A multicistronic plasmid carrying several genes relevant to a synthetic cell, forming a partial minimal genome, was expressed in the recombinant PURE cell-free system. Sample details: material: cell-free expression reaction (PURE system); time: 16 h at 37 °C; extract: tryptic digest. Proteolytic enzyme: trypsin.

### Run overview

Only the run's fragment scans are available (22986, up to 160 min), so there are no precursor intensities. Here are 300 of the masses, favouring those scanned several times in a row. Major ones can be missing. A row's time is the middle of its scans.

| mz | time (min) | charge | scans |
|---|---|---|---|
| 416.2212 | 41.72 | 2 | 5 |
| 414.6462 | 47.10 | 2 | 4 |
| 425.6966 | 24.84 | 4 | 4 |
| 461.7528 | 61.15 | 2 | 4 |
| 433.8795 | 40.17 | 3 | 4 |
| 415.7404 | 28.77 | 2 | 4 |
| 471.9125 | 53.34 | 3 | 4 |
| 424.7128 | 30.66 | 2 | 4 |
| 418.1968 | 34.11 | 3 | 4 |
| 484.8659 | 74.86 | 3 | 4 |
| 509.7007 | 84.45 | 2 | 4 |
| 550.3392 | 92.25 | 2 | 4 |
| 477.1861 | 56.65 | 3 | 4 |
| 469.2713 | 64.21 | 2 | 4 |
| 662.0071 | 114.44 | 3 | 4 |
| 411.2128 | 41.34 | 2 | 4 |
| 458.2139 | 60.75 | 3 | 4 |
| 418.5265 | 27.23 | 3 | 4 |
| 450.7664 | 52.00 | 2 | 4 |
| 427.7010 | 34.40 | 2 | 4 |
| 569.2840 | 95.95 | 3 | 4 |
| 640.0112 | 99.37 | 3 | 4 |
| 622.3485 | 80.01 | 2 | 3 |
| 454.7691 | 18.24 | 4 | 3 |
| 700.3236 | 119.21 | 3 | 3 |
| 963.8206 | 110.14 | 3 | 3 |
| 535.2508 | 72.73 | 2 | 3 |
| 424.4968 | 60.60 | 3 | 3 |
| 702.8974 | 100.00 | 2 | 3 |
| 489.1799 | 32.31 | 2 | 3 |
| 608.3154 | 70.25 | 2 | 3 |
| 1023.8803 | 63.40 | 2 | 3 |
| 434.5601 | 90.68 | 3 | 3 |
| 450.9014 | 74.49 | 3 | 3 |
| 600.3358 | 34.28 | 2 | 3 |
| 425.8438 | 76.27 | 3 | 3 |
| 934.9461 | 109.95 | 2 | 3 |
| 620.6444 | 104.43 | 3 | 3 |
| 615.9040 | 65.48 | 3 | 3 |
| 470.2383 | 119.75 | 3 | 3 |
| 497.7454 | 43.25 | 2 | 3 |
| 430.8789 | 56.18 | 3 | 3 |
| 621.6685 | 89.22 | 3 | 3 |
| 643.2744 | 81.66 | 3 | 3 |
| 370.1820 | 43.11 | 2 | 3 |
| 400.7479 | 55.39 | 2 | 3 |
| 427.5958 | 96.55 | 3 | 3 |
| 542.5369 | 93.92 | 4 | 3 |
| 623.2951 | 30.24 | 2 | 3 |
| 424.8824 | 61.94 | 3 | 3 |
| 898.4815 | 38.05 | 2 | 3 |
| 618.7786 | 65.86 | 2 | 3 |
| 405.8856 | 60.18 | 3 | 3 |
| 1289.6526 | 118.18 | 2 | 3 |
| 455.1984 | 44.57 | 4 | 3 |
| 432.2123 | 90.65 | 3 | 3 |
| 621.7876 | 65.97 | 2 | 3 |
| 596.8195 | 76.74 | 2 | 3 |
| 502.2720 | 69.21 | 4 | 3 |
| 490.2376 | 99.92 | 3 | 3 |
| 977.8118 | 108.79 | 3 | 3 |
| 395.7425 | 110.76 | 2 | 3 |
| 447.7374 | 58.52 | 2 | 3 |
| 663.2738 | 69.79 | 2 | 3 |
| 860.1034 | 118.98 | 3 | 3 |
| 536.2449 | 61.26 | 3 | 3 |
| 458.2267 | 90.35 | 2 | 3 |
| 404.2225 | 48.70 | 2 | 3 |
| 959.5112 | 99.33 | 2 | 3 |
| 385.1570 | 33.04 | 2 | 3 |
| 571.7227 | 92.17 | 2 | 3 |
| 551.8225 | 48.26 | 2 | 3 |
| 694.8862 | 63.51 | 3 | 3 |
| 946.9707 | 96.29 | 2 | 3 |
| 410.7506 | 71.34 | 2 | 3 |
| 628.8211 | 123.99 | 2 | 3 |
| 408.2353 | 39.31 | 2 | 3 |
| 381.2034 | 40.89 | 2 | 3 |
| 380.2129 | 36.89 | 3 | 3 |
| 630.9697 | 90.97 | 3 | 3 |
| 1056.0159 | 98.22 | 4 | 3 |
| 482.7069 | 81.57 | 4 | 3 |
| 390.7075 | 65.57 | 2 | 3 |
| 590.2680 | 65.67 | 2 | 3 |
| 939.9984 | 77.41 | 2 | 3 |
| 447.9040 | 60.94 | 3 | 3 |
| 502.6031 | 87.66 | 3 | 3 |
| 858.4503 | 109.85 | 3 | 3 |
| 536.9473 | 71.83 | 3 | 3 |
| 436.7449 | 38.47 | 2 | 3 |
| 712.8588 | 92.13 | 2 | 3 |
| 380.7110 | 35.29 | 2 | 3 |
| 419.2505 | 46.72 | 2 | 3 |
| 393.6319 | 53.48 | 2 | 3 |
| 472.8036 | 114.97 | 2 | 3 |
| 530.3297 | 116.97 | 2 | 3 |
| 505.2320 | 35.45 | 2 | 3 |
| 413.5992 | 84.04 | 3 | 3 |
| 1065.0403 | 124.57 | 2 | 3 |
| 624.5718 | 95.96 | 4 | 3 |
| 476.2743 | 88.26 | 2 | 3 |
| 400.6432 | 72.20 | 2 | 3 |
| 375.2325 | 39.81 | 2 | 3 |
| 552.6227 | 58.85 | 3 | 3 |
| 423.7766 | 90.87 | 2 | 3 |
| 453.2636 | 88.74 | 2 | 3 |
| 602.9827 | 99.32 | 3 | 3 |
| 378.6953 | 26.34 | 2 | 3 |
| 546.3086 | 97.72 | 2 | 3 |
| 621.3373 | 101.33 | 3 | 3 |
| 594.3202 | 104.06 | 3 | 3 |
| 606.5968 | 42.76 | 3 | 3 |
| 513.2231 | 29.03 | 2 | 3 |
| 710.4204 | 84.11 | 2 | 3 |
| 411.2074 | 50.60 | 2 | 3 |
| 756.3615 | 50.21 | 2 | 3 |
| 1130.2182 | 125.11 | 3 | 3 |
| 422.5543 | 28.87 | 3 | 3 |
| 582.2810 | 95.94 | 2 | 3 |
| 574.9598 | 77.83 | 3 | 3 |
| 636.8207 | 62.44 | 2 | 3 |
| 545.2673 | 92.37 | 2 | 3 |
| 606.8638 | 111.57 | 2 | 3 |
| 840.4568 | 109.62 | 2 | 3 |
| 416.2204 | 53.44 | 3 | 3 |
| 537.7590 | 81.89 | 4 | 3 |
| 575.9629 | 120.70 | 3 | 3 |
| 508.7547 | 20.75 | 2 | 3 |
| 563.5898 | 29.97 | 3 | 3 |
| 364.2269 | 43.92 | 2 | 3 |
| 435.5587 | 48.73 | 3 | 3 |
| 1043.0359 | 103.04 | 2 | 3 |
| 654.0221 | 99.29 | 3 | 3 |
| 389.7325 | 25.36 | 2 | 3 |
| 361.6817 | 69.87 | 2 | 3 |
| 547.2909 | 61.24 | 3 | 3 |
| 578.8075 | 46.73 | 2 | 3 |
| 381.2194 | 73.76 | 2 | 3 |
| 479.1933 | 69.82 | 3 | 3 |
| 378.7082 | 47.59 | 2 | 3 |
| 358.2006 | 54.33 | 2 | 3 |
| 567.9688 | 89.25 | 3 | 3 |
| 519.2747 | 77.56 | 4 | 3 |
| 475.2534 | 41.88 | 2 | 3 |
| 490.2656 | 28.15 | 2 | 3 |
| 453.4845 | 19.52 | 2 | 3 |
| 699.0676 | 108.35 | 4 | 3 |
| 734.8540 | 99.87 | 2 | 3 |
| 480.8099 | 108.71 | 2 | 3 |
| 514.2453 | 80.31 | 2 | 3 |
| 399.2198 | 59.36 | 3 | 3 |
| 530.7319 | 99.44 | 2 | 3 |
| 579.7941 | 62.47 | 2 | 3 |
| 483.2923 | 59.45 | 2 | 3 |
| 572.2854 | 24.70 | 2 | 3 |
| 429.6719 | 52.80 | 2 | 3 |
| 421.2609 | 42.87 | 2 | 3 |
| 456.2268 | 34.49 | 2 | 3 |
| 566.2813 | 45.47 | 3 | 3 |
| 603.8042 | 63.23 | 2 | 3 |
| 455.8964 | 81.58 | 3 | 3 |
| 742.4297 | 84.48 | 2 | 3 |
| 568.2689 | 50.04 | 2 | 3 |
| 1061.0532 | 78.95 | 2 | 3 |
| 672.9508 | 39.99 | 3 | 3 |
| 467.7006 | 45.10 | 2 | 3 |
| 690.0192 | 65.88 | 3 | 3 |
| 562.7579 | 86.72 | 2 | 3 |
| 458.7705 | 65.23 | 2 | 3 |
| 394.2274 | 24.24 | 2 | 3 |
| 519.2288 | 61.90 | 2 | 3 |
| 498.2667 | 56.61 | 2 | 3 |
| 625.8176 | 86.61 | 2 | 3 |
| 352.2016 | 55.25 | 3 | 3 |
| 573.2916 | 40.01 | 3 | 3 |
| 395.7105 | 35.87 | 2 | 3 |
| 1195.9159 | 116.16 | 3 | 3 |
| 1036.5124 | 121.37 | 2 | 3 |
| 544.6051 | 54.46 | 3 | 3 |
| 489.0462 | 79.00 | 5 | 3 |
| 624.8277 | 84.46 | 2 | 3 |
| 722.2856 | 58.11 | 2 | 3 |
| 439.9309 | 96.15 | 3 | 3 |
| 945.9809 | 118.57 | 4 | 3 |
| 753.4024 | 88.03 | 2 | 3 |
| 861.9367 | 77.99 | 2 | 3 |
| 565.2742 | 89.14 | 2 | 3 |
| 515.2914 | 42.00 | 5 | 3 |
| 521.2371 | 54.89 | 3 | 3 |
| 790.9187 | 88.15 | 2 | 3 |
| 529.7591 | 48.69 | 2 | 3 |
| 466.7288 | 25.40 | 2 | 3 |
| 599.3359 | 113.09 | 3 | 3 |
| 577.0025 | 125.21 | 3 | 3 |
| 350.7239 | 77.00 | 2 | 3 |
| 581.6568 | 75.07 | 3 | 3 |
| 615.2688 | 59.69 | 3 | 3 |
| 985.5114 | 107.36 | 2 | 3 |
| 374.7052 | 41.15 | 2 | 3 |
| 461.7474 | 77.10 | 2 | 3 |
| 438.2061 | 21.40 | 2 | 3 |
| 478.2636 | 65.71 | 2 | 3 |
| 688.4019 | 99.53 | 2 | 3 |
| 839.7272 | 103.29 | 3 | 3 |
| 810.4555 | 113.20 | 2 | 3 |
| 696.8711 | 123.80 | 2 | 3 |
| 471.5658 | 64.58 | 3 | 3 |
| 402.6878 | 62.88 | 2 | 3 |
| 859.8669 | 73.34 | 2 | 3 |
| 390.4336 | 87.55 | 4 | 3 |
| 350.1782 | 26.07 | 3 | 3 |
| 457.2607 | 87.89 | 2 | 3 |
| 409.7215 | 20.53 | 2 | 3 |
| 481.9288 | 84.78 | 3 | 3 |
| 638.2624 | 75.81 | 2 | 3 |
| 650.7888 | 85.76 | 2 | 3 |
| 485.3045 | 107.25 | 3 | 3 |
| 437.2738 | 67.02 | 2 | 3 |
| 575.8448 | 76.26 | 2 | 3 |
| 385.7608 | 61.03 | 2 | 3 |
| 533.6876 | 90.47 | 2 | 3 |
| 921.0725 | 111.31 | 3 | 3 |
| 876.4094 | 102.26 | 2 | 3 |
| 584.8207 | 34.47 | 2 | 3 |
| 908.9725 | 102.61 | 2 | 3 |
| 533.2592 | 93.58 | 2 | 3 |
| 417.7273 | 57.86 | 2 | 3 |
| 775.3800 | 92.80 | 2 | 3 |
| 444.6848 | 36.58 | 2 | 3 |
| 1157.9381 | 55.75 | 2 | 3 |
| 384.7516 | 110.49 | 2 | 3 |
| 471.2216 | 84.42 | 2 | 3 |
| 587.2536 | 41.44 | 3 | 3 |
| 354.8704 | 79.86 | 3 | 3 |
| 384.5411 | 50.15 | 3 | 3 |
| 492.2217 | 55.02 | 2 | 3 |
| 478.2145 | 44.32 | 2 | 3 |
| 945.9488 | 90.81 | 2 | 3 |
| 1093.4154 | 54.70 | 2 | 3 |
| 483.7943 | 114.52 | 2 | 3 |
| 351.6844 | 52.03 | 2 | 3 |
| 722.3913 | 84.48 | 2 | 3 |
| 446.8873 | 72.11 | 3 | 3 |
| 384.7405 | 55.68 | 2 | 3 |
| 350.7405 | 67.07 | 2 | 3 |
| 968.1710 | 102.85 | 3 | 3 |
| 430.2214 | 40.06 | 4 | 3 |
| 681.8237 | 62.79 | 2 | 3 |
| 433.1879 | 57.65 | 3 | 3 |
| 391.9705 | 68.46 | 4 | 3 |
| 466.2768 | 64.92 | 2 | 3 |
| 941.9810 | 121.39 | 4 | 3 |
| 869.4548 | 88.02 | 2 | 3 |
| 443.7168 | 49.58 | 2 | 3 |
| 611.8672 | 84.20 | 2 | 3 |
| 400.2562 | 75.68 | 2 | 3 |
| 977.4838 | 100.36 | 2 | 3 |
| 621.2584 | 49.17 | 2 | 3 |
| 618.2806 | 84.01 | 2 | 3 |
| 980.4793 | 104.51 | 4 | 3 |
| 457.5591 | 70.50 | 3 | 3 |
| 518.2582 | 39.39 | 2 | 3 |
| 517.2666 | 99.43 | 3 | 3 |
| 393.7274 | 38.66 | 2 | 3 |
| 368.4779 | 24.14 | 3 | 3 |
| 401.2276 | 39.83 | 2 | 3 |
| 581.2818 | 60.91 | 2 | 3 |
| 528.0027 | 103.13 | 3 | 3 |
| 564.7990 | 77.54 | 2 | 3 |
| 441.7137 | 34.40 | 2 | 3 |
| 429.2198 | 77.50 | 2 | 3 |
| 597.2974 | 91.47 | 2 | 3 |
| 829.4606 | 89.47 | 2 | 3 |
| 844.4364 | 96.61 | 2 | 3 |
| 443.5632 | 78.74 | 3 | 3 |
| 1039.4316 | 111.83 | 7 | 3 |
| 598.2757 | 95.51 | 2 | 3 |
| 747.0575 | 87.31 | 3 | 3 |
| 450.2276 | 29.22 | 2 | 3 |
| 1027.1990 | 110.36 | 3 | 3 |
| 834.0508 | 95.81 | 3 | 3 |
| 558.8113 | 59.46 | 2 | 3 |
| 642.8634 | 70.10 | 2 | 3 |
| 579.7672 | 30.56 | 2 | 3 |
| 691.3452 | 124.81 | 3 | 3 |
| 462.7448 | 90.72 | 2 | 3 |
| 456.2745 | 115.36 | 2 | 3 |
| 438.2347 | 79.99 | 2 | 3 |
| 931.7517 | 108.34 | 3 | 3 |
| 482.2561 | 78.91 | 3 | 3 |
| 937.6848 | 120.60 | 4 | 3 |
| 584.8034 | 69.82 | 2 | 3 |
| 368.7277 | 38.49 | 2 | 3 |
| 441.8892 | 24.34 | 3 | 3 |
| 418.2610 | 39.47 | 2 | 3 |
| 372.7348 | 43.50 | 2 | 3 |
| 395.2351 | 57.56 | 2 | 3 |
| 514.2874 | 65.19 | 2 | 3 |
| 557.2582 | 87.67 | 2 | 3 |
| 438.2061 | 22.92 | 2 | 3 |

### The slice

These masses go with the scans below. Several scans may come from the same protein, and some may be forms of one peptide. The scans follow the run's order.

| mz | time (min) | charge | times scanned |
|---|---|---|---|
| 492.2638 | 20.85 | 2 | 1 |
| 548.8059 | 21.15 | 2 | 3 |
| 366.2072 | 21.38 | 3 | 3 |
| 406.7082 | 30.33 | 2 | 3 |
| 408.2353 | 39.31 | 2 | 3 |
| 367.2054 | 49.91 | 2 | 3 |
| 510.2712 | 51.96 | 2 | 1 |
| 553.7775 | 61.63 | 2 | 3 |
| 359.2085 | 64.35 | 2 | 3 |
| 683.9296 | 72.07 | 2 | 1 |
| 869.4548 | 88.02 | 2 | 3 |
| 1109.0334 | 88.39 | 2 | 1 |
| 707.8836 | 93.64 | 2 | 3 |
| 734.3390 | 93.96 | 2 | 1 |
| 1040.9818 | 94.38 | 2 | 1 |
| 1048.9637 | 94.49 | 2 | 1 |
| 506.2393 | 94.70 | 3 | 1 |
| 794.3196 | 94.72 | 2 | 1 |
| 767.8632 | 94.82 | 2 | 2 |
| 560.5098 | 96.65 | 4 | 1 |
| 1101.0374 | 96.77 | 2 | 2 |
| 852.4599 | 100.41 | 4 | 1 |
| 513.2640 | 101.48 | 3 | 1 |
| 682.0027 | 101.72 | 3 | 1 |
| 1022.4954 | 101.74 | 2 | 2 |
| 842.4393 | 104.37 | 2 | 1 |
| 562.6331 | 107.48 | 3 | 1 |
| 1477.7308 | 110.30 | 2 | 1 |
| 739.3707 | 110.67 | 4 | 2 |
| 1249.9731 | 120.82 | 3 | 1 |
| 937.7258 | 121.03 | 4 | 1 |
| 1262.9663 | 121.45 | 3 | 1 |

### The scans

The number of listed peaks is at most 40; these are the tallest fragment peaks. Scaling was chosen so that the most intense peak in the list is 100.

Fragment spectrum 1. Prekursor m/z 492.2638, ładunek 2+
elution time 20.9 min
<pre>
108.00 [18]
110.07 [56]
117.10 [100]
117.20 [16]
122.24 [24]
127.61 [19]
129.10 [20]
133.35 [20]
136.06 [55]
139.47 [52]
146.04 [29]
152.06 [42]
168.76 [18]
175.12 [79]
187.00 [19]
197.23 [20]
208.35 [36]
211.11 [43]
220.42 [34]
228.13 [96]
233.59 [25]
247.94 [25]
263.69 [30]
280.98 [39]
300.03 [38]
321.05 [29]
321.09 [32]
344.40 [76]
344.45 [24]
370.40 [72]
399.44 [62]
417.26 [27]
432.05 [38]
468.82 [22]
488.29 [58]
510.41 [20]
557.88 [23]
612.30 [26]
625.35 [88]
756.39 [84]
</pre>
Peak annotations:
110.07  Imm-H
175.12  y_1
211.11  b_2-17
228.13  b_2
417.26  y_3
488.29  y_4
625.35  y_5
756.39  y_6
Interpretation: VQMHANKR (confidence 0.99)

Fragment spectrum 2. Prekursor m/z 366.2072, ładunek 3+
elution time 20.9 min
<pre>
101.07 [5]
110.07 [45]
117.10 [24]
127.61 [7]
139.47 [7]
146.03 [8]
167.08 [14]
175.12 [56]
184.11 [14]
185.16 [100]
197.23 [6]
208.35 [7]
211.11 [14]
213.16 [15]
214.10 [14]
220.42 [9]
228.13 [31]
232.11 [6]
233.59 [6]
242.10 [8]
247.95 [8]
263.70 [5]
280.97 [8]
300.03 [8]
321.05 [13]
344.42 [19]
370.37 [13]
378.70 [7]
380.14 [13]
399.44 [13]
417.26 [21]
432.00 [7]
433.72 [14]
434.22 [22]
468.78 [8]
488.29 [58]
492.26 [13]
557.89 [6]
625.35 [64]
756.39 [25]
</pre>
Compared with scan 1, this peptide measures about 113.09 Da heavier. Recurring here: scan 1's y_1, y_3, y_4, y_5 and y_6.
Peak annotations:
101.07  Imm-Q
110.07  Imm-H
175.12  y_1
185.16  a_2
213.16  b_2
228.13  int VQ
378.70  y_6(2+)
417.26  y_3
434.22  y_7-17(2+)
488.29  y_4
492.26  y_8(2+)
625.35  y_5
756.39  y_6
Interpretation: IVQMHANKR (confidence 0.99)

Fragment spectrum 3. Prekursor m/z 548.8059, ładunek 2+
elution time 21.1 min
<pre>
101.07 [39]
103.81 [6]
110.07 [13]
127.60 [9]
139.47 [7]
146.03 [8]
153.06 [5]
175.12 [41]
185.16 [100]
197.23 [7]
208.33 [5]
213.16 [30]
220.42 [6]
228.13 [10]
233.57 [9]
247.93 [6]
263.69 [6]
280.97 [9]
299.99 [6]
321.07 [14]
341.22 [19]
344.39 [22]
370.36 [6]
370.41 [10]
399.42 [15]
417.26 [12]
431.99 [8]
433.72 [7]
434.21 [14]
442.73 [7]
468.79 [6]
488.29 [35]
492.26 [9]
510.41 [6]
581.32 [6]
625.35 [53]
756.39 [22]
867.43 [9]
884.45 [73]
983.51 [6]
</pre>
The same neutral mass as scan 2, in a different charge state and at about the same time. Shared peaks include scan 2's b_2, y_1, y_3, y_4, y_5, y_6 and y_8(2+).
Peak annotations:
101.07  Imm-Q
110.07  Imm-H
175.12  y_1
185.16  a_2
213.16  b_2
228.13  int VQ
341.22  b_3
417.26  y_3
434.21  y_7-17(2+)
442.73  y_7(2+)
488.29  y_4
492.26  y_8(2+)
625.35  y_5
756.39  y_6
867.43  y_7-17
884.45  y_7
983.51  y_8
Interpretation: IVQMHANKR (confidence 0.99)

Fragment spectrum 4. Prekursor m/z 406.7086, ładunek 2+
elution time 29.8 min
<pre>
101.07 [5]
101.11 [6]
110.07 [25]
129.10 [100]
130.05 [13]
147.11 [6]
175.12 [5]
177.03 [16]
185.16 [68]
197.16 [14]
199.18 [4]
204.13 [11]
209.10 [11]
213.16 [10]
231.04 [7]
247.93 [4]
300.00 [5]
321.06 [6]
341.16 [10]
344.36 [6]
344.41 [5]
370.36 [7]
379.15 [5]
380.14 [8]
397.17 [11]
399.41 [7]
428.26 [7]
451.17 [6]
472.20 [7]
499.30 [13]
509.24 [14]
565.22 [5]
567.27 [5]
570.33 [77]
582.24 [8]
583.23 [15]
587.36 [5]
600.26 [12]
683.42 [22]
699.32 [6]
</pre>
Relative to scan 3, the neutral mass is about 284.19 Da lighter. The peaks in common include that scan's b_2. Shifted by that mass: that scan's y_5 to 341.16 (y_3 here), y_6 to 472.20 (y_4 here), y_7 to 600.26 (y_5 here), y_8 to 699.32 (y_6 here).
Peak annotations:
101.07  Imm-Q
110.07  Imm-H
185.16  a_2
213.16  b_2
341.16  y_3
397.17  int QMH
472.20  y_4
583.23  y_5-17
600.26  y_5
699.32  y_6
Interpretation: IVQMHAN (confidence 0.85); or something unlisted (confidence 0.15)

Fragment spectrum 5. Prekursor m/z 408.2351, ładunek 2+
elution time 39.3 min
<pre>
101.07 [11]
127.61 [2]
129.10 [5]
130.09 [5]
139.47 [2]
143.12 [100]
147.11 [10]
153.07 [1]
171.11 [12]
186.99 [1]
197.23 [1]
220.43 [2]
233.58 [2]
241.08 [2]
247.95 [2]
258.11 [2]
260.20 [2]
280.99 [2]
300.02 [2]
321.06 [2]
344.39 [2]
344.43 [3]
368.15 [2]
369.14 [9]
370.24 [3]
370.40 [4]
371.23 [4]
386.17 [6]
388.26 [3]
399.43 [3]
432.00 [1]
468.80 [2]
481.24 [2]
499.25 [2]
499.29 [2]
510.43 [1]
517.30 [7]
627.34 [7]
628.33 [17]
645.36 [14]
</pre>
Peak annotations:
101.07  Imm-Q
129.10  y_1-18
130.09  y_1-17
143.12  a_2
147.11  y_1
171.11  b_2
258.11  int QE
260.20  y_2
368.15  int QEQ-18
370.24  y_3-18
371.23  y_3-17
386.17  int QEQ
388.26  y_3
499.25  int IQEQ
499.29  y_4-18
517.30  y_4
627.34  y_5-18
628.33  y_5-17
645.36  y_5
Interpretation: GIQEQLK (confidence 0.99)

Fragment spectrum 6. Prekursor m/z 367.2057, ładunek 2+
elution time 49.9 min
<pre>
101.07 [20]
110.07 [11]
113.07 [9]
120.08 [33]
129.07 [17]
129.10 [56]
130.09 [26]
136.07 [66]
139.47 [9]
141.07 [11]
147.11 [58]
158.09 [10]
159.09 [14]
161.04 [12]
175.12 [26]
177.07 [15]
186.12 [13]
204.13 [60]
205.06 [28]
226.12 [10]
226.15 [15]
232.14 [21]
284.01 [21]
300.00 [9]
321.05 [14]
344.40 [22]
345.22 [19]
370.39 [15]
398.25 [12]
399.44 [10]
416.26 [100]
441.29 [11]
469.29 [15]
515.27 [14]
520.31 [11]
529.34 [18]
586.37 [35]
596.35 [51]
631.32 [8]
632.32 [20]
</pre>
Peak annotations:
141.07  b_2-64
158.09  y_1-17
175.12  y_1
177.07  a_2
205.06  b_2
232.14  y_2
345.22  y_3
398.25  y_4-18
416.26  y_4
529.34  y_5
586.37  y_6
Interpretation: M(ox)GLALGR (confidence 0.99)

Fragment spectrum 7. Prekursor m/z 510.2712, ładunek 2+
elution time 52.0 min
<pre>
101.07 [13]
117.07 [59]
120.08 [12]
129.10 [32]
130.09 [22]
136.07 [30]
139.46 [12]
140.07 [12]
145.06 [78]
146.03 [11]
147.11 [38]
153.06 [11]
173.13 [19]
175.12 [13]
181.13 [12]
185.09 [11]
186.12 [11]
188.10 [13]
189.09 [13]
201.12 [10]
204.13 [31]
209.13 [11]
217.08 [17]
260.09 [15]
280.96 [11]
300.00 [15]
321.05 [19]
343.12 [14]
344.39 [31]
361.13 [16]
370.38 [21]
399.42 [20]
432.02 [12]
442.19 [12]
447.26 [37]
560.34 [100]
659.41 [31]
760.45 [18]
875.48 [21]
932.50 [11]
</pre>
Peak annotations:
117.07  a_2
129.10  y_1-18
130.09  y_1-17
145.06  b_2
147.11  y_1
173.13  int TV-28
189.09  int DT-28
201.12  int TV
217.08  int DT
260.09  b_3
343.12  b_4-18
361.13  b_4
442.19  b_5-18
447.26  y_4
560.34  y_5
659.41  y_6
760.45  y_7
875.48  y_8
932.50  y_9
Interpretation: SGDTVLNSVK (confidence 0.99)

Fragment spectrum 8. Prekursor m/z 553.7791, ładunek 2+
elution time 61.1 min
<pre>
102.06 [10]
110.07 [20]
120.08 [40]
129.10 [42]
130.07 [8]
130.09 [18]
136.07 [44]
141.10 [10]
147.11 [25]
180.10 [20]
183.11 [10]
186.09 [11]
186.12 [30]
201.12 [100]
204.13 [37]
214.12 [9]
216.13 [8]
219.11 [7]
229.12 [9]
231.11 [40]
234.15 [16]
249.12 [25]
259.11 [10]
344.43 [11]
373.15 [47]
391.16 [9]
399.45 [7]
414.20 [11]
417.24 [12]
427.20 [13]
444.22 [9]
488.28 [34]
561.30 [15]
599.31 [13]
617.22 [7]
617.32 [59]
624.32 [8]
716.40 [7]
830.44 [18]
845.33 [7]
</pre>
Peak annotations:
102.06  a_1
120.08  Imm-F
129.10  y_1-18
130.09  y_1-17
147.11  y_1
186.09  int AN
186.12  y_2-18
201.12  int VE-28
204.13  y_2
214.12  int NV
229.12  int VE
249.12  a_2
259.11  b_2-18
373.15  b_3-18
391.16  b_3
414.20  int NVEA
417.24  y_4
488.28  y_5
599.31  y_6-18
617.32  y_6
716.40  y_7
830.44  y_8
Interpretation: EFNVEANVGK (confidence 0.99)

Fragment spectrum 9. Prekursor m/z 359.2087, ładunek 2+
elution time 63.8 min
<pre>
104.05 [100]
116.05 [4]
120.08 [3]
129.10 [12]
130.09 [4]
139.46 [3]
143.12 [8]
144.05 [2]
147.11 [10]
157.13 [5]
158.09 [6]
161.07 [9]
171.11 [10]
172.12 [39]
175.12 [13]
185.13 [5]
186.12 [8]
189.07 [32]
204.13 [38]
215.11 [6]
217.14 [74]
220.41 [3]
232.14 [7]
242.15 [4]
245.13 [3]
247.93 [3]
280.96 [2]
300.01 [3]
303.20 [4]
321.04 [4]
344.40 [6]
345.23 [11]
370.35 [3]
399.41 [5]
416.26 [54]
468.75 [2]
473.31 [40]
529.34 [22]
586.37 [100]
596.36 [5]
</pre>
Relative to scan 6, this peptide measures about 15.99 Da lighter. The peaks in common include scan 6's y_1, y_2, y_3, y_4, y_5 and y_6. Moved by the same mass: scan 6's b_2 to 189.07.
Peak annotations:
104.05  Imm-M
143.12  int GL-28
157.13  int LA-28
158.09  y_1-17
161.07  a_2
171.11  int GL
175.12  y_1
185.13  int LA
189.07  b_2
215.11  y_2-17
232.14  y_2
242.15  int GLA
345.23  y_3
416.26  y_4
529.34  y_5
586.37  y_6
Interpretation: MGLALGR (confidence 0.99)

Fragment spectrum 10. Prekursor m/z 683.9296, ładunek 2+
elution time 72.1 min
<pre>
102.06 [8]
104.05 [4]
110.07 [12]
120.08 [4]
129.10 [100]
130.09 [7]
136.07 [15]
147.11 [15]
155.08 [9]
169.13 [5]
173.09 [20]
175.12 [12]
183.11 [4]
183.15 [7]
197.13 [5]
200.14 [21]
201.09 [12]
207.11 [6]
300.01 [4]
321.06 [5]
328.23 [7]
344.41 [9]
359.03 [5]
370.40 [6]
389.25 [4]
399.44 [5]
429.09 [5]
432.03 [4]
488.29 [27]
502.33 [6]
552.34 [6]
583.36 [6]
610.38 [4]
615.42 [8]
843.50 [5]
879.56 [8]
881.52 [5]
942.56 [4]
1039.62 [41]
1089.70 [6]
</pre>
Peak annotations:
102.06  Imm-E
104.05  Imm-M
129.10  y_1-18
130.09  y_1-17
147.11  y_1
183.11  b_2-17
200.14  b_2
328.23  b_3
488.29  y_4
552.34  int PVLLE
843.50  y_7
879.56  b_8
942.56  y_8
1039.62  y_9
1089.70  b_10
Interpretation: KAKPVLLEPIMK (confidence 0.99)

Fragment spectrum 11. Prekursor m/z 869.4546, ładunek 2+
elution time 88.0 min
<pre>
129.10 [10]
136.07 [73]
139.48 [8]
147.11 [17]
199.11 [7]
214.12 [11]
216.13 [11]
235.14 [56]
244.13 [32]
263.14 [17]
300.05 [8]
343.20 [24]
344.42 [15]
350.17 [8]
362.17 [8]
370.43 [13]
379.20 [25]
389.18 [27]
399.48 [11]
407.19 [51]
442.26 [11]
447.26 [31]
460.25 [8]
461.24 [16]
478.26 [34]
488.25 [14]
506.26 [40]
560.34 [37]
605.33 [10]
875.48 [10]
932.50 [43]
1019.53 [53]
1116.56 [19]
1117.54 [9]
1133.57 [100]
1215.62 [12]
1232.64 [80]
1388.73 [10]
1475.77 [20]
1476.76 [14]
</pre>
Against scan 7, the neutral mass is about 718.37 Da heavier. Recurring here: that scan's y_1, y_4, y_5, y_8 and y_9.
Peak annotations:
129.10  y_1-18
136.07  Imm-Y
147.11  y_1
214.12  int VN
235.14  a_2
244.13  int SGV
263.14  b_2
343.20  int SGVV
350.17  b_3
379.20  a_4
389.18  b_4-18
407.19  b_4
447.26  y_4
478.26  a_5
488.25  b_5-18
506.26  b_5
560.34  y_5
605.33  b_6
875.48  y_8
932.50  y_9
1019.53  y_10
1116.56  y_11-17
1133.57  y_11
1215.62  y_12-17
1232.64  y_12
1388.73  y_14
1475.77  y_15
Interpretation: VYSGVVNSGDTVLNSVK (confidence 0.99)

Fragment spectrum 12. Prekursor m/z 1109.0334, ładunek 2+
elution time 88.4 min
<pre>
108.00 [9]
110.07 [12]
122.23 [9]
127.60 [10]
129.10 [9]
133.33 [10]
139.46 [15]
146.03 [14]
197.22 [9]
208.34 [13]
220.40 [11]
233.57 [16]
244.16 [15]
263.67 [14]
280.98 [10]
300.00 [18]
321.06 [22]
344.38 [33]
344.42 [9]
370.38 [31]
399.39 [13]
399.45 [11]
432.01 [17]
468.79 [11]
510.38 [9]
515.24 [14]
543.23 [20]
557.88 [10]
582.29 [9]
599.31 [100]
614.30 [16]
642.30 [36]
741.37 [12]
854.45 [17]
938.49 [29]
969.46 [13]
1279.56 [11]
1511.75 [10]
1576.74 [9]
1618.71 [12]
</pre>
Peak annotations:
110.07  Imm-H
129.10  y_1-18
244.16  y_2
515.24  a_5
543.23  b_5
582.29  y_6-17
599.31  y_6
614.30  a_6
642.30  b_6
741.37  b_7
854.45  b_8
938.49  y_9
Interpretation: GQYGHVVIDM(ox)YPLEPGSNPK (confidence 0.90)

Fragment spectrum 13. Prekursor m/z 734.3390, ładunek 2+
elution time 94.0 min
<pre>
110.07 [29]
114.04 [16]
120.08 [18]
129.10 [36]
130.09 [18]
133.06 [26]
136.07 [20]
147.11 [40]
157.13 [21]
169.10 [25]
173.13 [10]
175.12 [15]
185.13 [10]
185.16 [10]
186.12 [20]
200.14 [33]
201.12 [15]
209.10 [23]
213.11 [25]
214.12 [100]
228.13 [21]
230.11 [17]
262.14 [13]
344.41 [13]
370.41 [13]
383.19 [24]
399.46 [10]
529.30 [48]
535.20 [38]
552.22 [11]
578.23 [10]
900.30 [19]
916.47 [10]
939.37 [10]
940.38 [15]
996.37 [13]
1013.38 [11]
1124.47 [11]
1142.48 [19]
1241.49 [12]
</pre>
Peak annotations:
129.10  y_1-18
130.09  y_1-17
136.07  Imm-Y
147.11  y_1
186.12  a_3
214.12  b_3
262.14  y_2
383.19  int PAVD
529.30  y_5
939.37  b_9
Interpretation: GGVIPGEYIPAVDK with an iron(III) ion in place of three protons (+52.911 Da); the site is not settled (confidence 0.40); or something unlisted (confidence 0.60)

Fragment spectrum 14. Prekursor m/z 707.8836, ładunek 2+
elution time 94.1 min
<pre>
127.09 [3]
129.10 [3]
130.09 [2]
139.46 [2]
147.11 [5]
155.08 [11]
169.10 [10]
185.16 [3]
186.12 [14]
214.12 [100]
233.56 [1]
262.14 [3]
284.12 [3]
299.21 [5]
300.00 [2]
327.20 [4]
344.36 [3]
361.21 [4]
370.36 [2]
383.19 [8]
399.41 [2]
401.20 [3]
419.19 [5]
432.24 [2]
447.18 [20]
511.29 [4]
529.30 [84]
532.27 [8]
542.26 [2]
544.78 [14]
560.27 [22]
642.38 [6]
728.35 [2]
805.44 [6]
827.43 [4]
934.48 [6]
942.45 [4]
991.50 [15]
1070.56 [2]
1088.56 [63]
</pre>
Peak annotations:
127.09  int PG-28
129.10  y_1-18
130.09  y_1-17
147.11  y_1
155.08  int PG
169.10  int PA
186.12  a_3
214.12  b_3
262.14  y_2
284.12  int PGE
299.21  a_4
327.20  b_4
361.21  y_3
383.19  int PAVD
432.24  y_4
447.18  int PGEY
511.29  y_5-18
529.30  y_5
544.78  y_10(2+)
560.27  int PGEYI
642.38  y_6
805.44  y_7
934.48  y_8
991.50  y_9
1070.56  y_10-18
1088.56  y_10
Interpretation: GGVIPGEYIPAVDK (confidence 0.99)

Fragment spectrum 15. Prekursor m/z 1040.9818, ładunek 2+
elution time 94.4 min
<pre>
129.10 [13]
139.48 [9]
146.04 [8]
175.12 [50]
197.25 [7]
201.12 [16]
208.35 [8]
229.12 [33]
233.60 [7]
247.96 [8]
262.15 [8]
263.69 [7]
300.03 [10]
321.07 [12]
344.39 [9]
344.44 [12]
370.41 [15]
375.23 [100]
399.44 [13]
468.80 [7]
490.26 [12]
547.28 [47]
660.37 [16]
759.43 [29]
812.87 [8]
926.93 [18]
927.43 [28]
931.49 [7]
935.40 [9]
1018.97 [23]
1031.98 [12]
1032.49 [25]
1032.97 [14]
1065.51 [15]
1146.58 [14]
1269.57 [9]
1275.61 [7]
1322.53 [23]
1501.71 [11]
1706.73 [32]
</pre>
Peak annotations:
175.12  y_1
201.12  a_2
229.12  b_2
262.15  y_2
375.23  y_3
490.26  y_4
547.28  y_5
660.37  y_6
759.43  y_7
926.93  y_17(2+)
927.43  y_17(2+) iso1
931.49  y_9
935.40  b_8
1031.98  prec-18(2+)
1032.49  prec-18(2+) iso1
1146.58  y_11
1275.61  y_12
1322.53  b_12
1501.71  y_14
1706.73  b_16
Interpretation: VEVETPEENTGDVIGDLSR with a sodium ion in place of a proton (+21.982 Da) (unlocalised) (confidence 0.90)

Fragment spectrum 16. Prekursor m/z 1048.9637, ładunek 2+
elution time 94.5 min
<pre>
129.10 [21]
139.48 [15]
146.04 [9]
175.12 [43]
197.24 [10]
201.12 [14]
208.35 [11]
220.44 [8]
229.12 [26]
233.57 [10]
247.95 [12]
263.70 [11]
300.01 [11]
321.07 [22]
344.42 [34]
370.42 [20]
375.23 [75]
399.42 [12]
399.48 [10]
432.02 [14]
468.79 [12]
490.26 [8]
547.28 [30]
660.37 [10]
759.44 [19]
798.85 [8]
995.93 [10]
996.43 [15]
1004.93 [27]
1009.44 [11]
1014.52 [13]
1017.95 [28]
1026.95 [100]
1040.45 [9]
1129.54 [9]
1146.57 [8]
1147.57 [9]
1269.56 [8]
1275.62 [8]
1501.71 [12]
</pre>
Against scan 15, this peptide measures about 15.96 Da heavier. The peaks in common include that scan's y_3, y_4, y_5, y_6, y_7, y_11, y_12 and y_14.
Peak annotations:
175.12  y_1
201.12  a_2
229.12  b_2
375.23  y_3
490.26  y_4
547.28  y_5
660.37  y_6
759.44  y_7
1014.52  y_10-18
1040.45  prec-17(2+)
1129.54  y_11-17
1146.57  y_11
1147.57  y_11 iso1
1275.62  y_12
1501.71  y_14
Interpretation: VEVETPEENTGDVIGDLSR, carrying a calcium ion in place of two protons (+37.947 Da) at an undetermined site (confidence 0.90)

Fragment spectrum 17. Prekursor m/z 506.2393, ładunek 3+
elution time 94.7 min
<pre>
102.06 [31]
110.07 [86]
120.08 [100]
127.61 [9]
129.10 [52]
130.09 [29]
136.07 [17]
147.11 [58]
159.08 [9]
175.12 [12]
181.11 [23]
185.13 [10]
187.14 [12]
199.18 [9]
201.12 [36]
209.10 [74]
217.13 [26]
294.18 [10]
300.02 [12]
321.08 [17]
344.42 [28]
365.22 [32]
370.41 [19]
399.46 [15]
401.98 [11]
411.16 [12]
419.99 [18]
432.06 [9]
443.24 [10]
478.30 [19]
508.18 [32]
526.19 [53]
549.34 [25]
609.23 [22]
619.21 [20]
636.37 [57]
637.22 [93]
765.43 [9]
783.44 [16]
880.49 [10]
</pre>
Peak annotations:
110.07  Imm-H
120.08  Imm-F
129.10  y_1-18
130.09  y_1-17
147.11  y_1
159.08  int AS
181.11  a_2
185.13  int AL
209.10  b_2
294.18  y_2
365.22  y_3
411.16  b_4
478.30  y_4
508.18  b_5-18
526.19  b_5
549.34  y_5
609.23  a_6
619.21  b_6-18
636.37  y_6
637.22  b_6
765.43  y_7-18
783.44  y_7
880.49  y_8
Interpretation: HASDDE(-h2o)PFSALAFK (confidence 0.55); or HASDD(-h2o)EPFSALAFK (confidence 0.30); or something unlisted (confidence 0.15)
The doubt is over which residue is modified.

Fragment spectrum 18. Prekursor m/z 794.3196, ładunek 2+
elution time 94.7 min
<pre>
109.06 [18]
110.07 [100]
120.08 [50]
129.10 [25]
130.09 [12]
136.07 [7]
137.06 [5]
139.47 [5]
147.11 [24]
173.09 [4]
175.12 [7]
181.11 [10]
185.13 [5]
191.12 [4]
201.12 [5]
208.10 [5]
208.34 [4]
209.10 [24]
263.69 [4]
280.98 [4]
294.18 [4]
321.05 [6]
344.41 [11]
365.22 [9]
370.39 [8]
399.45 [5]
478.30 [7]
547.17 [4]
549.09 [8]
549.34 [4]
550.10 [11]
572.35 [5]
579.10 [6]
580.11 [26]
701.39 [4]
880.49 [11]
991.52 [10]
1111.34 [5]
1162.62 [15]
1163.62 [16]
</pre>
Peak annotations:
110.07  Imm-H
120.08  Imm-F
129.10  y_1-18
130.09  y_1-17
147.11  y_1
181.11  a_2
185.13  int AL
209.10  b_2
294.18  y_2
365.22  y_3
478.30  y_4
549.34  y_5
579.10  b_5
880.49  y_8
991.52  y_9-18
Interpretation: HASDDEPFSALAFK with an iron(III) ion in place of three protons (+52.911 Da) (unlocalised) (confidence 0.90)

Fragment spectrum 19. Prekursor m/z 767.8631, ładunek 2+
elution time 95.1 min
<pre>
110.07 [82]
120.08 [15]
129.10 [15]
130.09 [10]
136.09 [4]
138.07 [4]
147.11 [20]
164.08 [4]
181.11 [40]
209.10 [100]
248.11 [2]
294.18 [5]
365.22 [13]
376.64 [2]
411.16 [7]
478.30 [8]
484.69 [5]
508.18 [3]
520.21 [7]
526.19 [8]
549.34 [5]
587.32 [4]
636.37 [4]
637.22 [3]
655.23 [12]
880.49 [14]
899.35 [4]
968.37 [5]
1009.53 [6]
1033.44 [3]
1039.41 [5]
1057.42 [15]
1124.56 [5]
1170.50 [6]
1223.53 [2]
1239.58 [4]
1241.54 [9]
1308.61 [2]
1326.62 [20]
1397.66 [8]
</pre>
Against scan 18, the neutral mass is about 52.91 Da lighter. The peaks in common include that scan's b_2, y_1, y_2, y_3, y_4, y_5 and y_8. Moved by the same mass: scan 18's b_5 to 526.19.
Peak annotations:
110.07  Imm-H
120.08  Imm-F
129.10  y_1-18
130.09  y_1-17
147.11  y_1
181.11  a_2
209.10  b_2
294.18  y_2
365.22  y_3
376.64  b_7(2+)
411.16  b_4
478.30  y_4
484.69  b_9-18(2+)
508.18  b_5-18
520.21  b_10-18(2+)
526.19  b_5
549.34  y_5
587.32  int PFSALA
636.37  y_6
637.22  b_6-18
655.23  b_6
880.49  y_8
899.35  b_8
968.37  b_9-18
1009.53  y_9
1039.41  b_10-18
1057.42  b_10
1124.56  y_10
1170.50  b_11
1223.53  b_12-18
1239.58  y_11
1241.54  b_12
1308.61  y_12-18
1326.62  y_12
1397.66  y_13
Interpretation: HASDDEPFSALAFK (confidence 0.99)

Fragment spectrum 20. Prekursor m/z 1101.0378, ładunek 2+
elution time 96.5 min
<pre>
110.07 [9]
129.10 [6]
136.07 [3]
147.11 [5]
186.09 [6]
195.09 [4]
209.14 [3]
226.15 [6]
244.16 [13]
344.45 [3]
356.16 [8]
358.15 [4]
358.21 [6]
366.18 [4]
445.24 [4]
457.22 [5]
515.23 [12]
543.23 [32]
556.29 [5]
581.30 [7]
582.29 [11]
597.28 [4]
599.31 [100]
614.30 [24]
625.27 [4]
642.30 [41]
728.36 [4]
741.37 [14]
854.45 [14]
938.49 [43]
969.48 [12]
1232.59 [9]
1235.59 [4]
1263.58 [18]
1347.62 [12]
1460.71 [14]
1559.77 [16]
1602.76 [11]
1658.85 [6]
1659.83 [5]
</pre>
Against scan 12, the neutral mass is about 15.99 Da lighter. The peaks in common include scan 12's b_5, b_6, b_7, b_8, y_2, y_6 and y_9.
Peak annotations:
110.07  Imm-H
129.10  y_1-18
136.07  Imm-Y
147.11  y_1
186.09  b_2
195.09  int GH
226.15  y_2-18
244.16  y_2
356.16  int PGSN
358.15  int YGH
358.21  y_3
445.24  y_4
457.22  int YGHV
515.23  a_5
543.23  b_5
581.30  y_6-18
582.29  y_6-17
599.31  y_6
614.30  a_6
625.27  b_6-17
642.30  b_6
728.36  y_7
741.37  b_7
854.45  b_8
938.49  y_9
969.48  b_9
1232.59  y_11
1235.59  a_11
1263.58  b_11
1347.62  y_12
1460.71  y_13
1559.77  y_14
1602.76  b_14
1658.85  y_15
Interpretation: GQYGHVVIDMYPLEPGSNPK (confidence 0.99)

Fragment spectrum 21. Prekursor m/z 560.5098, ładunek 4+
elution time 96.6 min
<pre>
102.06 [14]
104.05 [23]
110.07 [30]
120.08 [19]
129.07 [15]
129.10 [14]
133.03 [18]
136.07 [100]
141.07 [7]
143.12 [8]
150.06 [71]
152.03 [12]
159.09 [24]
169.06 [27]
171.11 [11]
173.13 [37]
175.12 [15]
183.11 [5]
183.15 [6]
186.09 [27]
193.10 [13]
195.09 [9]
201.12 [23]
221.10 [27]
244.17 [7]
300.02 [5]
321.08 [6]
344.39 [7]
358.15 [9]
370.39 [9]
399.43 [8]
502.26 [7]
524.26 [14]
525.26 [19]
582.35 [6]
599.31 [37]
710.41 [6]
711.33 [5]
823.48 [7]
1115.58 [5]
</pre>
Peak annotations:
104.05  Imm-M
110.07  Imm-H
129.10  y_1-18
136.07  Imm-Y
169.06  b_2-17
186.09  b_2
244.17  y_2
358.15  int YGH
502.26  y_5
599.31  y_6
Interpretation: GQYGHVVIDMYPLEPGSNPK, carrying a calcium ion in place of two protons (+37.947 Da) at an undetermined site (confidence 0.40); or something unlisted (confidence 0.60)

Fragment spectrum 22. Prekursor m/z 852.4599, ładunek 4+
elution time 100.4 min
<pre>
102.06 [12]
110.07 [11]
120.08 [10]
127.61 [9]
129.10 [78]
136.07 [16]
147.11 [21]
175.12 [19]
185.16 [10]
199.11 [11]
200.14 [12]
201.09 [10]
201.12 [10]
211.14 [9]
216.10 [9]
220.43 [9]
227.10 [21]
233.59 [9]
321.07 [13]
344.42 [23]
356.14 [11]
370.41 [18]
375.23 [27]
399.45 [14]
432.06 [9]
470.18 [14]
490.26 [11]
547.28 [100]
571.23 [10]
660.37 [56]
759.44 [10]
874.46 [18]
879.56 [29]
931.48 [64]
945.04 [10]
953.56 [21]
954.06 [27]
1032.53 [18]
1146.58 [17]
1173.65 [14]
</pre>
Against scan 16, the neutral mass is about 1309.90 Da heavier. Recurring here: scan 16's y_1, y_3, y_4, y_5, y_6, y_7 and y_11.
Peak annotations:
102.06  Imm-E
175.12  y_1
199.11  int TP
200.14  b_2
201.12  int LS
211.14  int PI
216.10  int NT
227.10  int EP
356.14  int PEE
375.23  y_3
470.18  int PEEN
490.26  y_4
547.28  y_5
571.23  int PEENT
660.37  y_6
759.44  y_7
874.46  y_8
879.56  b_8
931.48  y_9
945.04  b_17-17(2+)
953.56  b_17(2+)
954.06  b_17(2+) iso1
1032.53  y_10
1146.58  y_11
Interpretation: KAKPVLLEPIMKVEVETPEENTGDVIGDLSR (confidence 0.90)

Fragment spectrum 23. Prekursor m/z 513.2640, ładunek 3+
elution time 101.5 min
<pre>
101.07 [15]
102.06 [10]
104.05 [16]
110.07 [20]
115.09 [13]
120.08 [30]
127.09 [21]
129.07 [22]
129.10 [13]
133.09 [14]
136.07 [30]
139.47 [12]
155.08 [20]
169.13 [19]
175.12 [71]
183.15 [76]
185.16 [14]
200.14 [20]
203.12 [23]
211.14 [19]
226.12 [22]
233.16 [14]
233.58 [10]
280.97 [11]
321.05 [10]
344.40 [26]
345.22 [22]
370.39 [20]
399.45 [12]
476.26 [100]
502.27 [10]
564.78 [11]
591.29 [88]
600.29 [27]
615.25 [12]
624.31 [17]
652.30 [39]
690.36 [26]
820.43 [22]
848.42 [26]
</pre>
Peak annotations: -
Interpretation: no reliable match

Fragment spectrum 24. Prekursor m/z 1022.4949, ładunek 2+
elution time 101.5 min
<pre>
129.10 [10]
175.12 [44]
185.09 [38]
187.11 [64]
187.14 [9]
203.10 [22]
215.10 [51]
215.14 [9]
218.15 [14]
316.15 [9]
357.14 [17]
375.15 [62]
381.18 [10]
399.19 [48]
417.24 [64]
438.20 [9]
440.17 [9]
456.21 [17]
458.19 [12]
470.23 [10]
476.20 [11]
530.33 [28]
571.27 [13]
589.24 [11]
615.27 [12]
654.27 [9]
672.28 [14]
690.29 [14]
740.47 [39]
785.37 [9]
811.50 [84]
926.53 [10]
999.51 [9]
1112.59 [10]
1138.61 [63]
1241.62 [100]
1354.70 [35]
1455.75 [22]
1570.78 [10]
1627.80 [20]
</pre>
Peak annotations:
175.12  y_1
185.09  int TT-18
187.11  a_2
203.10  int TT
215.10  b_2
316.15  b_3
375.15  int TTGD
381.18  int PDAP
399.19  b_4-18
417.24  y_3
456.21  b_5-18
530.33  y_4
589.24  b_6
672.28  b_7-18
690.29  b_7
740.47  y_6
785.37  b_8-18
811.50  y_7
926.53  y_8
1138.61  y_10
1241.62  y_11
1354.70  y_12
1455.75  y_13
1570.78  y_14
1627.80  y_15
Interpretation: DVTTGDTLCDPDAPIILER (confidence 0.99)

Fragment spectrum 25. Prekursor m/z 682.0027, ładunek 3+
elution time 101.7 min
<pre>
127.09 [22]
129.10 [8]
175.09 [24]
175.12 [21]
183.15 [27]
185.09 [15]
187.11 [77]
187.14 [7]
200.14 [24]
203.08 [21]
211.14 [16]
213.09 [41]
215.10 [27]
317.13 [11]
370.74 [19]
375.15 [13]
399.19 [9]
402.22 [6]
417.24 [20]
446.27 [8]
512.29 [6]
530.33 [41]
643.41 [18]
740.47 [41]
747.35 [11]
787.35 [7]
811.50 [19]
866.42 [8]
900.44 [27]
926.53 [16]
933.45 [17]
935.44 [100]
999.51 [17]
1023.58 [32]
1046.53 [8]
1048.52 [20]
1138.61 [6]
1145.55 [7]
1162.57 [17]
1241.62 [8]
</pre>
The same neutral mass as scan 24, at another charge and at about the same time. Recurring here: that scan's y_1, y_3, y_4, y_6, y_7, y_8, y_10 and y_11.
Peak annotations:
175.12  y_1
183.15  int PI-28
185.09  int DP-28
187.11  a_2
211.14  int PI
213.09  int DP
215.10  b_2
370.74  y_6(2+)
375.15  int TTGD
417.24  y_3
512.29  y_9(2+)
530.33  y_4
643.41  y_5
740.47  y_6
811.50  y_7
926.53  y_8
1023.58  y_9
1138.61  y_10
1241.62  y_11
Interpretation: DVTTGDTLCDPDAPIILER (confidence 0.99)
Probably mixed in: DRVEDATLVLSVGDEVEAK, 3+, precursor 682.35. Ions: y_7 747.35, b_7 787.35, b_8 900.44, y_9 933.45, b_9 999.51, y_10 1046.53

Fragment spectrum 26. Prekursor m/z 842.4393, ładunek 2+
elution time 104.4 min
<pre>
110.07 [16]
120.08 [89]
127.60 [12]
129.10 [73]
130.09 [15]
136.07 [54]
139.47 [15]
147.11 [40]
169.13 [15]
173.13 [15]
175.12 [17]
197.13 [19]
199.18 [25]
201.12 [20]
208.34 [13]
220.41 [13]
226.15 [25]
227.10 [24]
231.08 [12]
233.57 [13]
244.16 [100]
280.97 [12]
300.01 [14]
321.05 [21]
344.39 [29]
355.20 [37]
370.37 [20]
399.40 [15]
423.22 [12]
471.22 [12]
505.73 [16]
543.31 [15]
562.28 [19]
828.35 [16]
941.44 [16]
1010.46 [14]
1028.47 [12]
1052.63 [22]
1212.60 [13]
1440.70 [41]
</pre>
Peak annotations:
120.08  Imm-F
129.10  y_1-18
130.09  y_1-17
147.11  y_1
169.13  int PV-28
173.13  int IS-28
197.13  int PV
201.12  int IS
226.15  y_2-18
227.10  int PE
231.08  a_2
244.16  y_2
355.20  y_3-18
423.22  int PEPV
471.22  int FPEP
543.31  y_5
828.35  b_7
941.44  b_8
1010.46  b_9-18
1028.47  b_9
1052.63  y_10
1212.60  b_11
1440.70  b_13
Interpretation: M(ox)E(-h2o)FPEPVISIAVEPK (confidence 0.35); or M(ox)EFPE(-h2o)PVISIAVEPK (confidence 0.35); or ME(-h2o)FP(ox)EPVISIAVEPK (confidence 0.15)
The doubt is over which residue is modified.

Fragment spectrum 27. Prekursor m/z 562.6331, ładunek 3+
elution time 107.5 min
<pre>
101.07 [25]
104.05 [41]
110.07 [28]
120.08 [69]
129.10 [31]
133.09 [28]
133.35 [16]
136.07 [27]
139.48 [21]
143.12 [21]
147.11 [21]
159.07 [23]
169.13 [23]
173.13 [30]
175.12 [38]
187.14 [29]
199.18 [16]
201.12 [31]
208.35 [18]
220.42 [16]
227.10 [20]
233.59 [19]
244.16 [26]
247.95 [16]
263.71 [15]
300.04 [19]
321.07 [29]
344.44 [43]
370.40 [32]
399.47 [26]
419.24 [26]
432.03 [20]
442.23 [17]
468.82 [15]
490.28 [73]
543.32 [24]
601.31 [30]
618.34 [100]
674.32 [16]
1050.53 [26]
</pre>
Peak annotations:
104.05  Imm-M
120.08  Imm-F
129.10  y_1-18
147.11  y_1
244.16  y_2
543.32  y_5
Interpretation: MEFPEPVISIAVEPK (confidence 0.60); or something unlisted (confidence 0.40)

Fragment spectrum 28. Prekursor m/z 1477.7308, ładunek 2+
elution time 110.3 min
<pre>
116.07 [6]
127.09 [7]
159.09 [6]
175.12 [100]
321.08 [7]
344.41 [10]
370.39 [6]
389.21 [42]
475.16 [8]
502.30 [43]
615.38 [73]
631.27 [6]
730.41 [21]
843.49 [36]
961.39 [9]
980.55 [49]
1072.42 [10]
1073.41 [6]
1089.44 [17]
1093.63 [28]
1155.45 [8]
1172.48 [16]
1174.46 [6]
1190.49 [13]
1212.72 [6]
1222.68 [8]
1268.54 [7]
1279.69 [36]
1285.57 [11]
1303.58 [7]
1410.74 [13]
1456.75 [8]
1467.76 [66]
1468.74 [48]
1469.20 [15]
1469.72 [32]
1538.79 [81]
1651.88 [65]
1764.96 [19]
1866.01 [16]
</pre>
Peak annotations:
159.09  Imm-W
175.12  y_1
389.21  y_3
475.16  int TDEE
502.30  y_4
615.38  y_5
631.27  b_5
730.41  y_6
843.49  y_7
961.39  b_8
980.55  y_8
1072.42  b_9-17
1089.44  b_9
1093.63  y_9
1172.48  b_10-18
1190.49  b_10
1222.68  y_10
1279.69  y_11
1285.57  b_11-18
1303.58  b_11
1410.74  y_12
1467.76  y_13
1538.79  y_14
1651.88  y_15
1764.96  y_16
1866.01  y_17
Interpretation: VWTDEESNQTIIAGMGELHLDIIVDR (confidence 0.99)

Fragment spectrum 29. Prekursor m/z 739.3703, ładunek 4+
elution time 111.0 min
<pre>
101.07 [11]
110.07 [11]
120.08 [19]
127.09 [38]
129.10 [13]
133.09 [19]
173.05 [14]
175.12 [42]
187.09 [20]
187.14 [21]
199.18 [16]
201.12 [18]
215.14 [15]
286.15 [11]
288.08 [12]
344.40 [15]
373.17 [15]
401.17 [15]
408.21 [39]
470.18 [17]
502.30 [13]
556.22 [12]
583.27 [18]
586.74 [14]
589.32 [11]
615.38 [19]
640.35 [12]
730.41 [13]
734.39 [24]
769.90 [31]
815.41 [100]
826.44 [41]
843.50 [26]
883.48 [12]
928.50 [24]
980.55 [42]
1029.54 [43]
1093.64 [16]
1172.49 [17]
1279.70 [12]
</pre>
The same neutral mass as scan 28, in a different charge state. Recurring here: that scan's y_1, y_4, y_5, y_6, y_7, y_8, y_9 and y_11.
Peak annotations:
101.07  Imm-Q
110.07  Imm-H
175.12  y_1
286.15  b_2
502.30  y_4
615.38  y_5
640.35  y_11(2+)
730.41  y_6
734.39  y_13(2+)
769.90  y_14(2+)
826.44  y_15(2+)
843.50  y_7
980.55  y_8
1093.64  y_9
1172.49  b_10-18
1279.70  y_11
Interpretation: VWTDEESNQTIIAGMGELHLDIIVDR (confidence 0.90)

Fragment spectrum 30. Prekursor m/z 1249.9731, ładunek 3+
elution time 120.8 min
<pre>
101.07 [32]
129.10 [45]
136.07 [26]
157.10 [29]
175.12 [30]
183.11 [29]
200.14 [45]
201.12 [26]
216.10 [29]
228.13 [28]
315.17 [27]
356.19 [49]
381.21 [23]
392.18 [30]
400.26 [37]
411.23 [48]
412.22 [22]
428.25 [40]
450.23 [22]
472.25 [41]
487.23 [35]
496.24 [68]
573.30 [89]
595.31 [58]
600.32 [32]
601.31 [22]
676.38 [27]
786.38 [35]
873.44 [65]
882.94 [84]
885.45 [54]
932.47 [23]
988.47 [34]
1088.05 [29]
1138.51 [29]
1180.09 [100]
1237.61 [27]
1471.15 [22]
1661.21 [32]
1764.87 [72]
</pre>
Peak annotations:
101.07  Imm-Q
129.10  a_2
136.07  Imm-Y
157.10  b_2
175.12  y_1
200.14  int VQ-28
228.13  int VQ
356.19  b_4
381.21  int PSPV
392.18  int IDY
472.25  y_4
487.23  b_5
496.24  int PSPVD
573.30  y_5
595.31  int PSPVDV
600.32  b_6
786.38  b_8
873.44  y_8
882.94  y_17(2+)
885.45  b_9
932.47  y_18(2+)
988.47  y_9
1088.05  y_21(2+)
1180.09  y_23(2+)
1764.87  y_17
Interpretation: GVQAMLDAVIDYLPSPVDVPAIN(-nh3)GILDDGKDTPAER (confidence 0.35); or something unlisted (confidence 0.65)

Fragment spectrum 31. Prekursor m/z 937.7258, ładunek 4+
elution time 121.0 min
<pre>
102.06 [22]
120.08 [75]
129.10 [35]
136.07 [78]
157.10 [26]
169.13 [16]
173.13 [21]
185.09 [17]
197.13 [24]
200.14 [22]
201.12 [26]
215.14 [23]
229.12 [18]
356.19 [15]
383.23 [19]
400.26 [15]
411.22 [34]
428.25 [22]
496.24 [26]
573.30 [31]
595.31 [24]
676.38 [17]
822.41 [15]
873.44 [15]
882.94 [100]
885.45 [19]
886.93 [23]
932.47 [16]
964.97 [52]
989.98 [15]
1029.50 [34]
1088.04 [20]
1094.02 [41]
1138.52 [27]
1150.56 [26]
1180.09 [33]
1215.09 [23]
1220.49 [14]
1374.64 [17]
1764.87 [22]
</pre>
Peak annotations:
102.06  Imm-E
129.10  a_2
136.07  Imm-Y
157.10  b_2
356.19  b_4
411.22  int PVDV
496.24  int PSPVD
573.30  y_5
595.31  int PSPVDV
873.44  y_8
882.94  y_17(2+)
885.45  b_9
932.47  y_18(2+)
989.98  y_19(2+)
1088.04  y_21(2+)
1180.09  y_23(2+)
1764.87  y_17
Interpretation: GVQAMLDAVIDYLPSPVDVPAIN(-nh3)GILDDGKDTPAER (confidence 0.35); or something unlisted (confidence 0.65)

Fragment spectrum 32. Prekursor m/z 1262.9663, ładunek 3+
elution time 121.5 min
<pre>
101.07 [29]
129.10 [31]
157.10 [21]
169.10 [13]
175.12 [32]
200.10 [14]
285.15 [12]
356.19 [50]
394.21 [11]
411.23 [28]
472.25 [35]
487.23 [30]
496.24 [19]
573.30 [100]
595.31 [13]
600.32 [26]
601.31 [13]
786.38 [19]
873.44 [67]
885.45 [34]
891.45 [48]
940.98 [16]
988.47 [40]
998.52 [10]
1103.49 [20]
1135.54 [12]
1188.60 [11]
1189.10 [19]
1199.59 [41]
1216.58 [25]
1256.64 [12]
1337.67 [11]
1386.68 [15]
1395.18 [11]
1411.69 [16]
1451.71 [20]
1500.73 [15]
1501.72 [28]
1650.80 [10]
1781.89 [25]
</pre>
Peak annotations:
101.07  Imm-Q
129.10  a_2
157.10  b_2
169.10  int PA
175.12  y_1
200.10  int QA
285.15  b_3
356.19  b_4
472.25  y_4
487.23  b_5
573.30  y_5
600.32  b_6
786.38  b_8
873.44  y_8
885.45  b_9
891.45  y_17(2+)
940.98  y_18(2+)
988.47  y_9
1103.49  y_10
1199.59  y_23(2+)
1216.58  y_11
1337.67  y_25(2+)
1386.68  y_13
1395.18  y_26(2+)
1500.73  y_14
1781.89  y_17
Interpretation: GVQAMLDAVIDYLPSPVDVPAINGILDDGKDTPAER plus a sodium ion in place of a proton (+21.982 Da), site not determined (confidence 0.90)

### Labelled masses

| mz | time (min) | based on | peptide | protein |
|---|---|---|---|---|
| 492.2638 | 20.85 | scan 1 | VQMHANKR | fusA |
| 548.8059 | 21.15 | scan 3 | IVQMHANKR | fusA |
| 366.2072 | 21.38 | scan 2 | IVQMHANKR | fusA |
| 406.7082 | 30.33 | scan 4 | IVQMHAN | fusA |
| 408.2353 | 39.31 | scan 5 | GIQEQLK | fusA |
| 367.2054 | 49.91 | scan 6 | M(ox)GLALGR | fusA |
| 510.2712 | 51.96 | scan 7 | SGDTVLNSVK | fusA |
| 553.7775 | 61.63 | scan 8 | EFNVEANVGK | fusA |
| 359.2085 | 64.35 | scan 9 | MGLALGR | fusA |
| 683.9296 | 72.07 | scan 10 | KAKPVLLEPIMK | fusA |
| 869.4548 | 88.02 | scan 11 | VYSGVVNSGDTVLNSVK | fusA |
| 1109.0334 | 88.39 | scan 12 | GQYGHVVIDM(ox)YPLEPGSNPK | fusA |
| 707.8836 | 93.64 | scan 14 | GGVIPGEYIPAVDK | fusA |
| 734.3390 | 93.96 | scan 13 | GGVIPGEYIPAVDK + an iron(III) ion in place of three protons (+52.911 Da) (site open) (only a guess) | fusA, if the peptide is right |
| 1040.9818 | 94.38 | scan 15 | VEVETPEENTGDVIGDLSR and a sodium ion in place of a proton (+21.982 Da), position not fixed by the fragments | fusA |
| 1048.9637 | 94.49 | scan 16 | VEVETPEENTGDVIGDLSR with a calcium ion in place of two protons (+37.947 Da); the site is not settled | fusA |
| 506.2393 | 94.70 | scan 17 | HASDDE(-h2o)PFSALAFK (site uncertain) | fusA |
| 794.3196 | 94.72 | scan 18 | HASDDEPFSALAFK + an iron(III) ion in place of three protons (+52.911 Da) (site open) | fusA |
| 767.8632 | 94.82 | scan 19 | HASDDEPFSALAFK | fusA |
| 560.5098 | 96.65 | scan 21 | GQYGHVVIDMYPLEPGSNPK and a calcium ion in place of two protons (+37.947 Da), position not fixed by the fragments (only a guess) | fusA, if the peptide is right |
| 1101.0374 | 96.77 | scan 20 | GQYGHVVIDMYPLEPGSNPK | fusA |
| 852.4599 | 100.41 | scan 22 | KAKPVLLEPIMKVEVETPEENTGDVIGDLSR | fusA |
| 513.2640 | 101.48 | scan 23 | not assigned | - |
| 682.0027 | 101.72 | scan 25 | DVTTGDTLCDPDAPIILER | fusA |
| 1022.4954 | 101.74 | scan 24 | DVTTGDTLCDPDAPIILER | fusA |
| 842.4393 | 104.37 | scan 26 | M(ox)E(-h2o)FPEPVISIAVEPK (site uncertain) | fusA |
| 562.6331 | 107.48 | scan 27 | MEFPEPVISIAVEPK (uncertain) | fusA, if the peptide is right |
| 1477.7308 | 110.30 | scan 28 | VWTDEESNQTIIAGMGELHLDIIVDR | fusA |
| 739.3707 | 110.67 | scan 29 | VWTDEESNQTIIAGMGELHLDIIVDR | fusA |
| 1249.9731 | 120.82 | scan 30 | GVQAMLDAVIDYLPSPVDVPAIN(-nh3)GILDDGKDTPAER (only a guess) | fusA, if the peptide is right |
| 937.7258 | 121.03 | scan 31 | GVQAMLDAVIDYLPSPVDVPAIN(-nh3)GILDDGKDTPAER (only a guess) | fusA, if the peptide is right |
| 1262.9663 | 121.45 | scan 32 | GVQAMLDAVIDYLPSPVDVPAINGILDDGKDTPAER plus a sodium ion in place of a proton (+21.982 Da), site not determined | fusA |

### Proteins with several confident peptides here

- Scans 1, 2, 3, 4, 5, 6, 7, 8, 9, 10, 11, 12, 14, 15, 16, 17, 18, 19, 20, 22, 24, 25, 26, 28, 29 and 32: 18 peptides of Elongation factor G (fusA, P0A6N0, Escherichia coli). These scans cover residues 274-323, 338-354, 363-371, 390-423, 431-437, 447-472, 476-485, 513-532, 542-562 and 607-637 of its 704 residues. Scans 13, 21, 27, 30 and 31 may belong here too.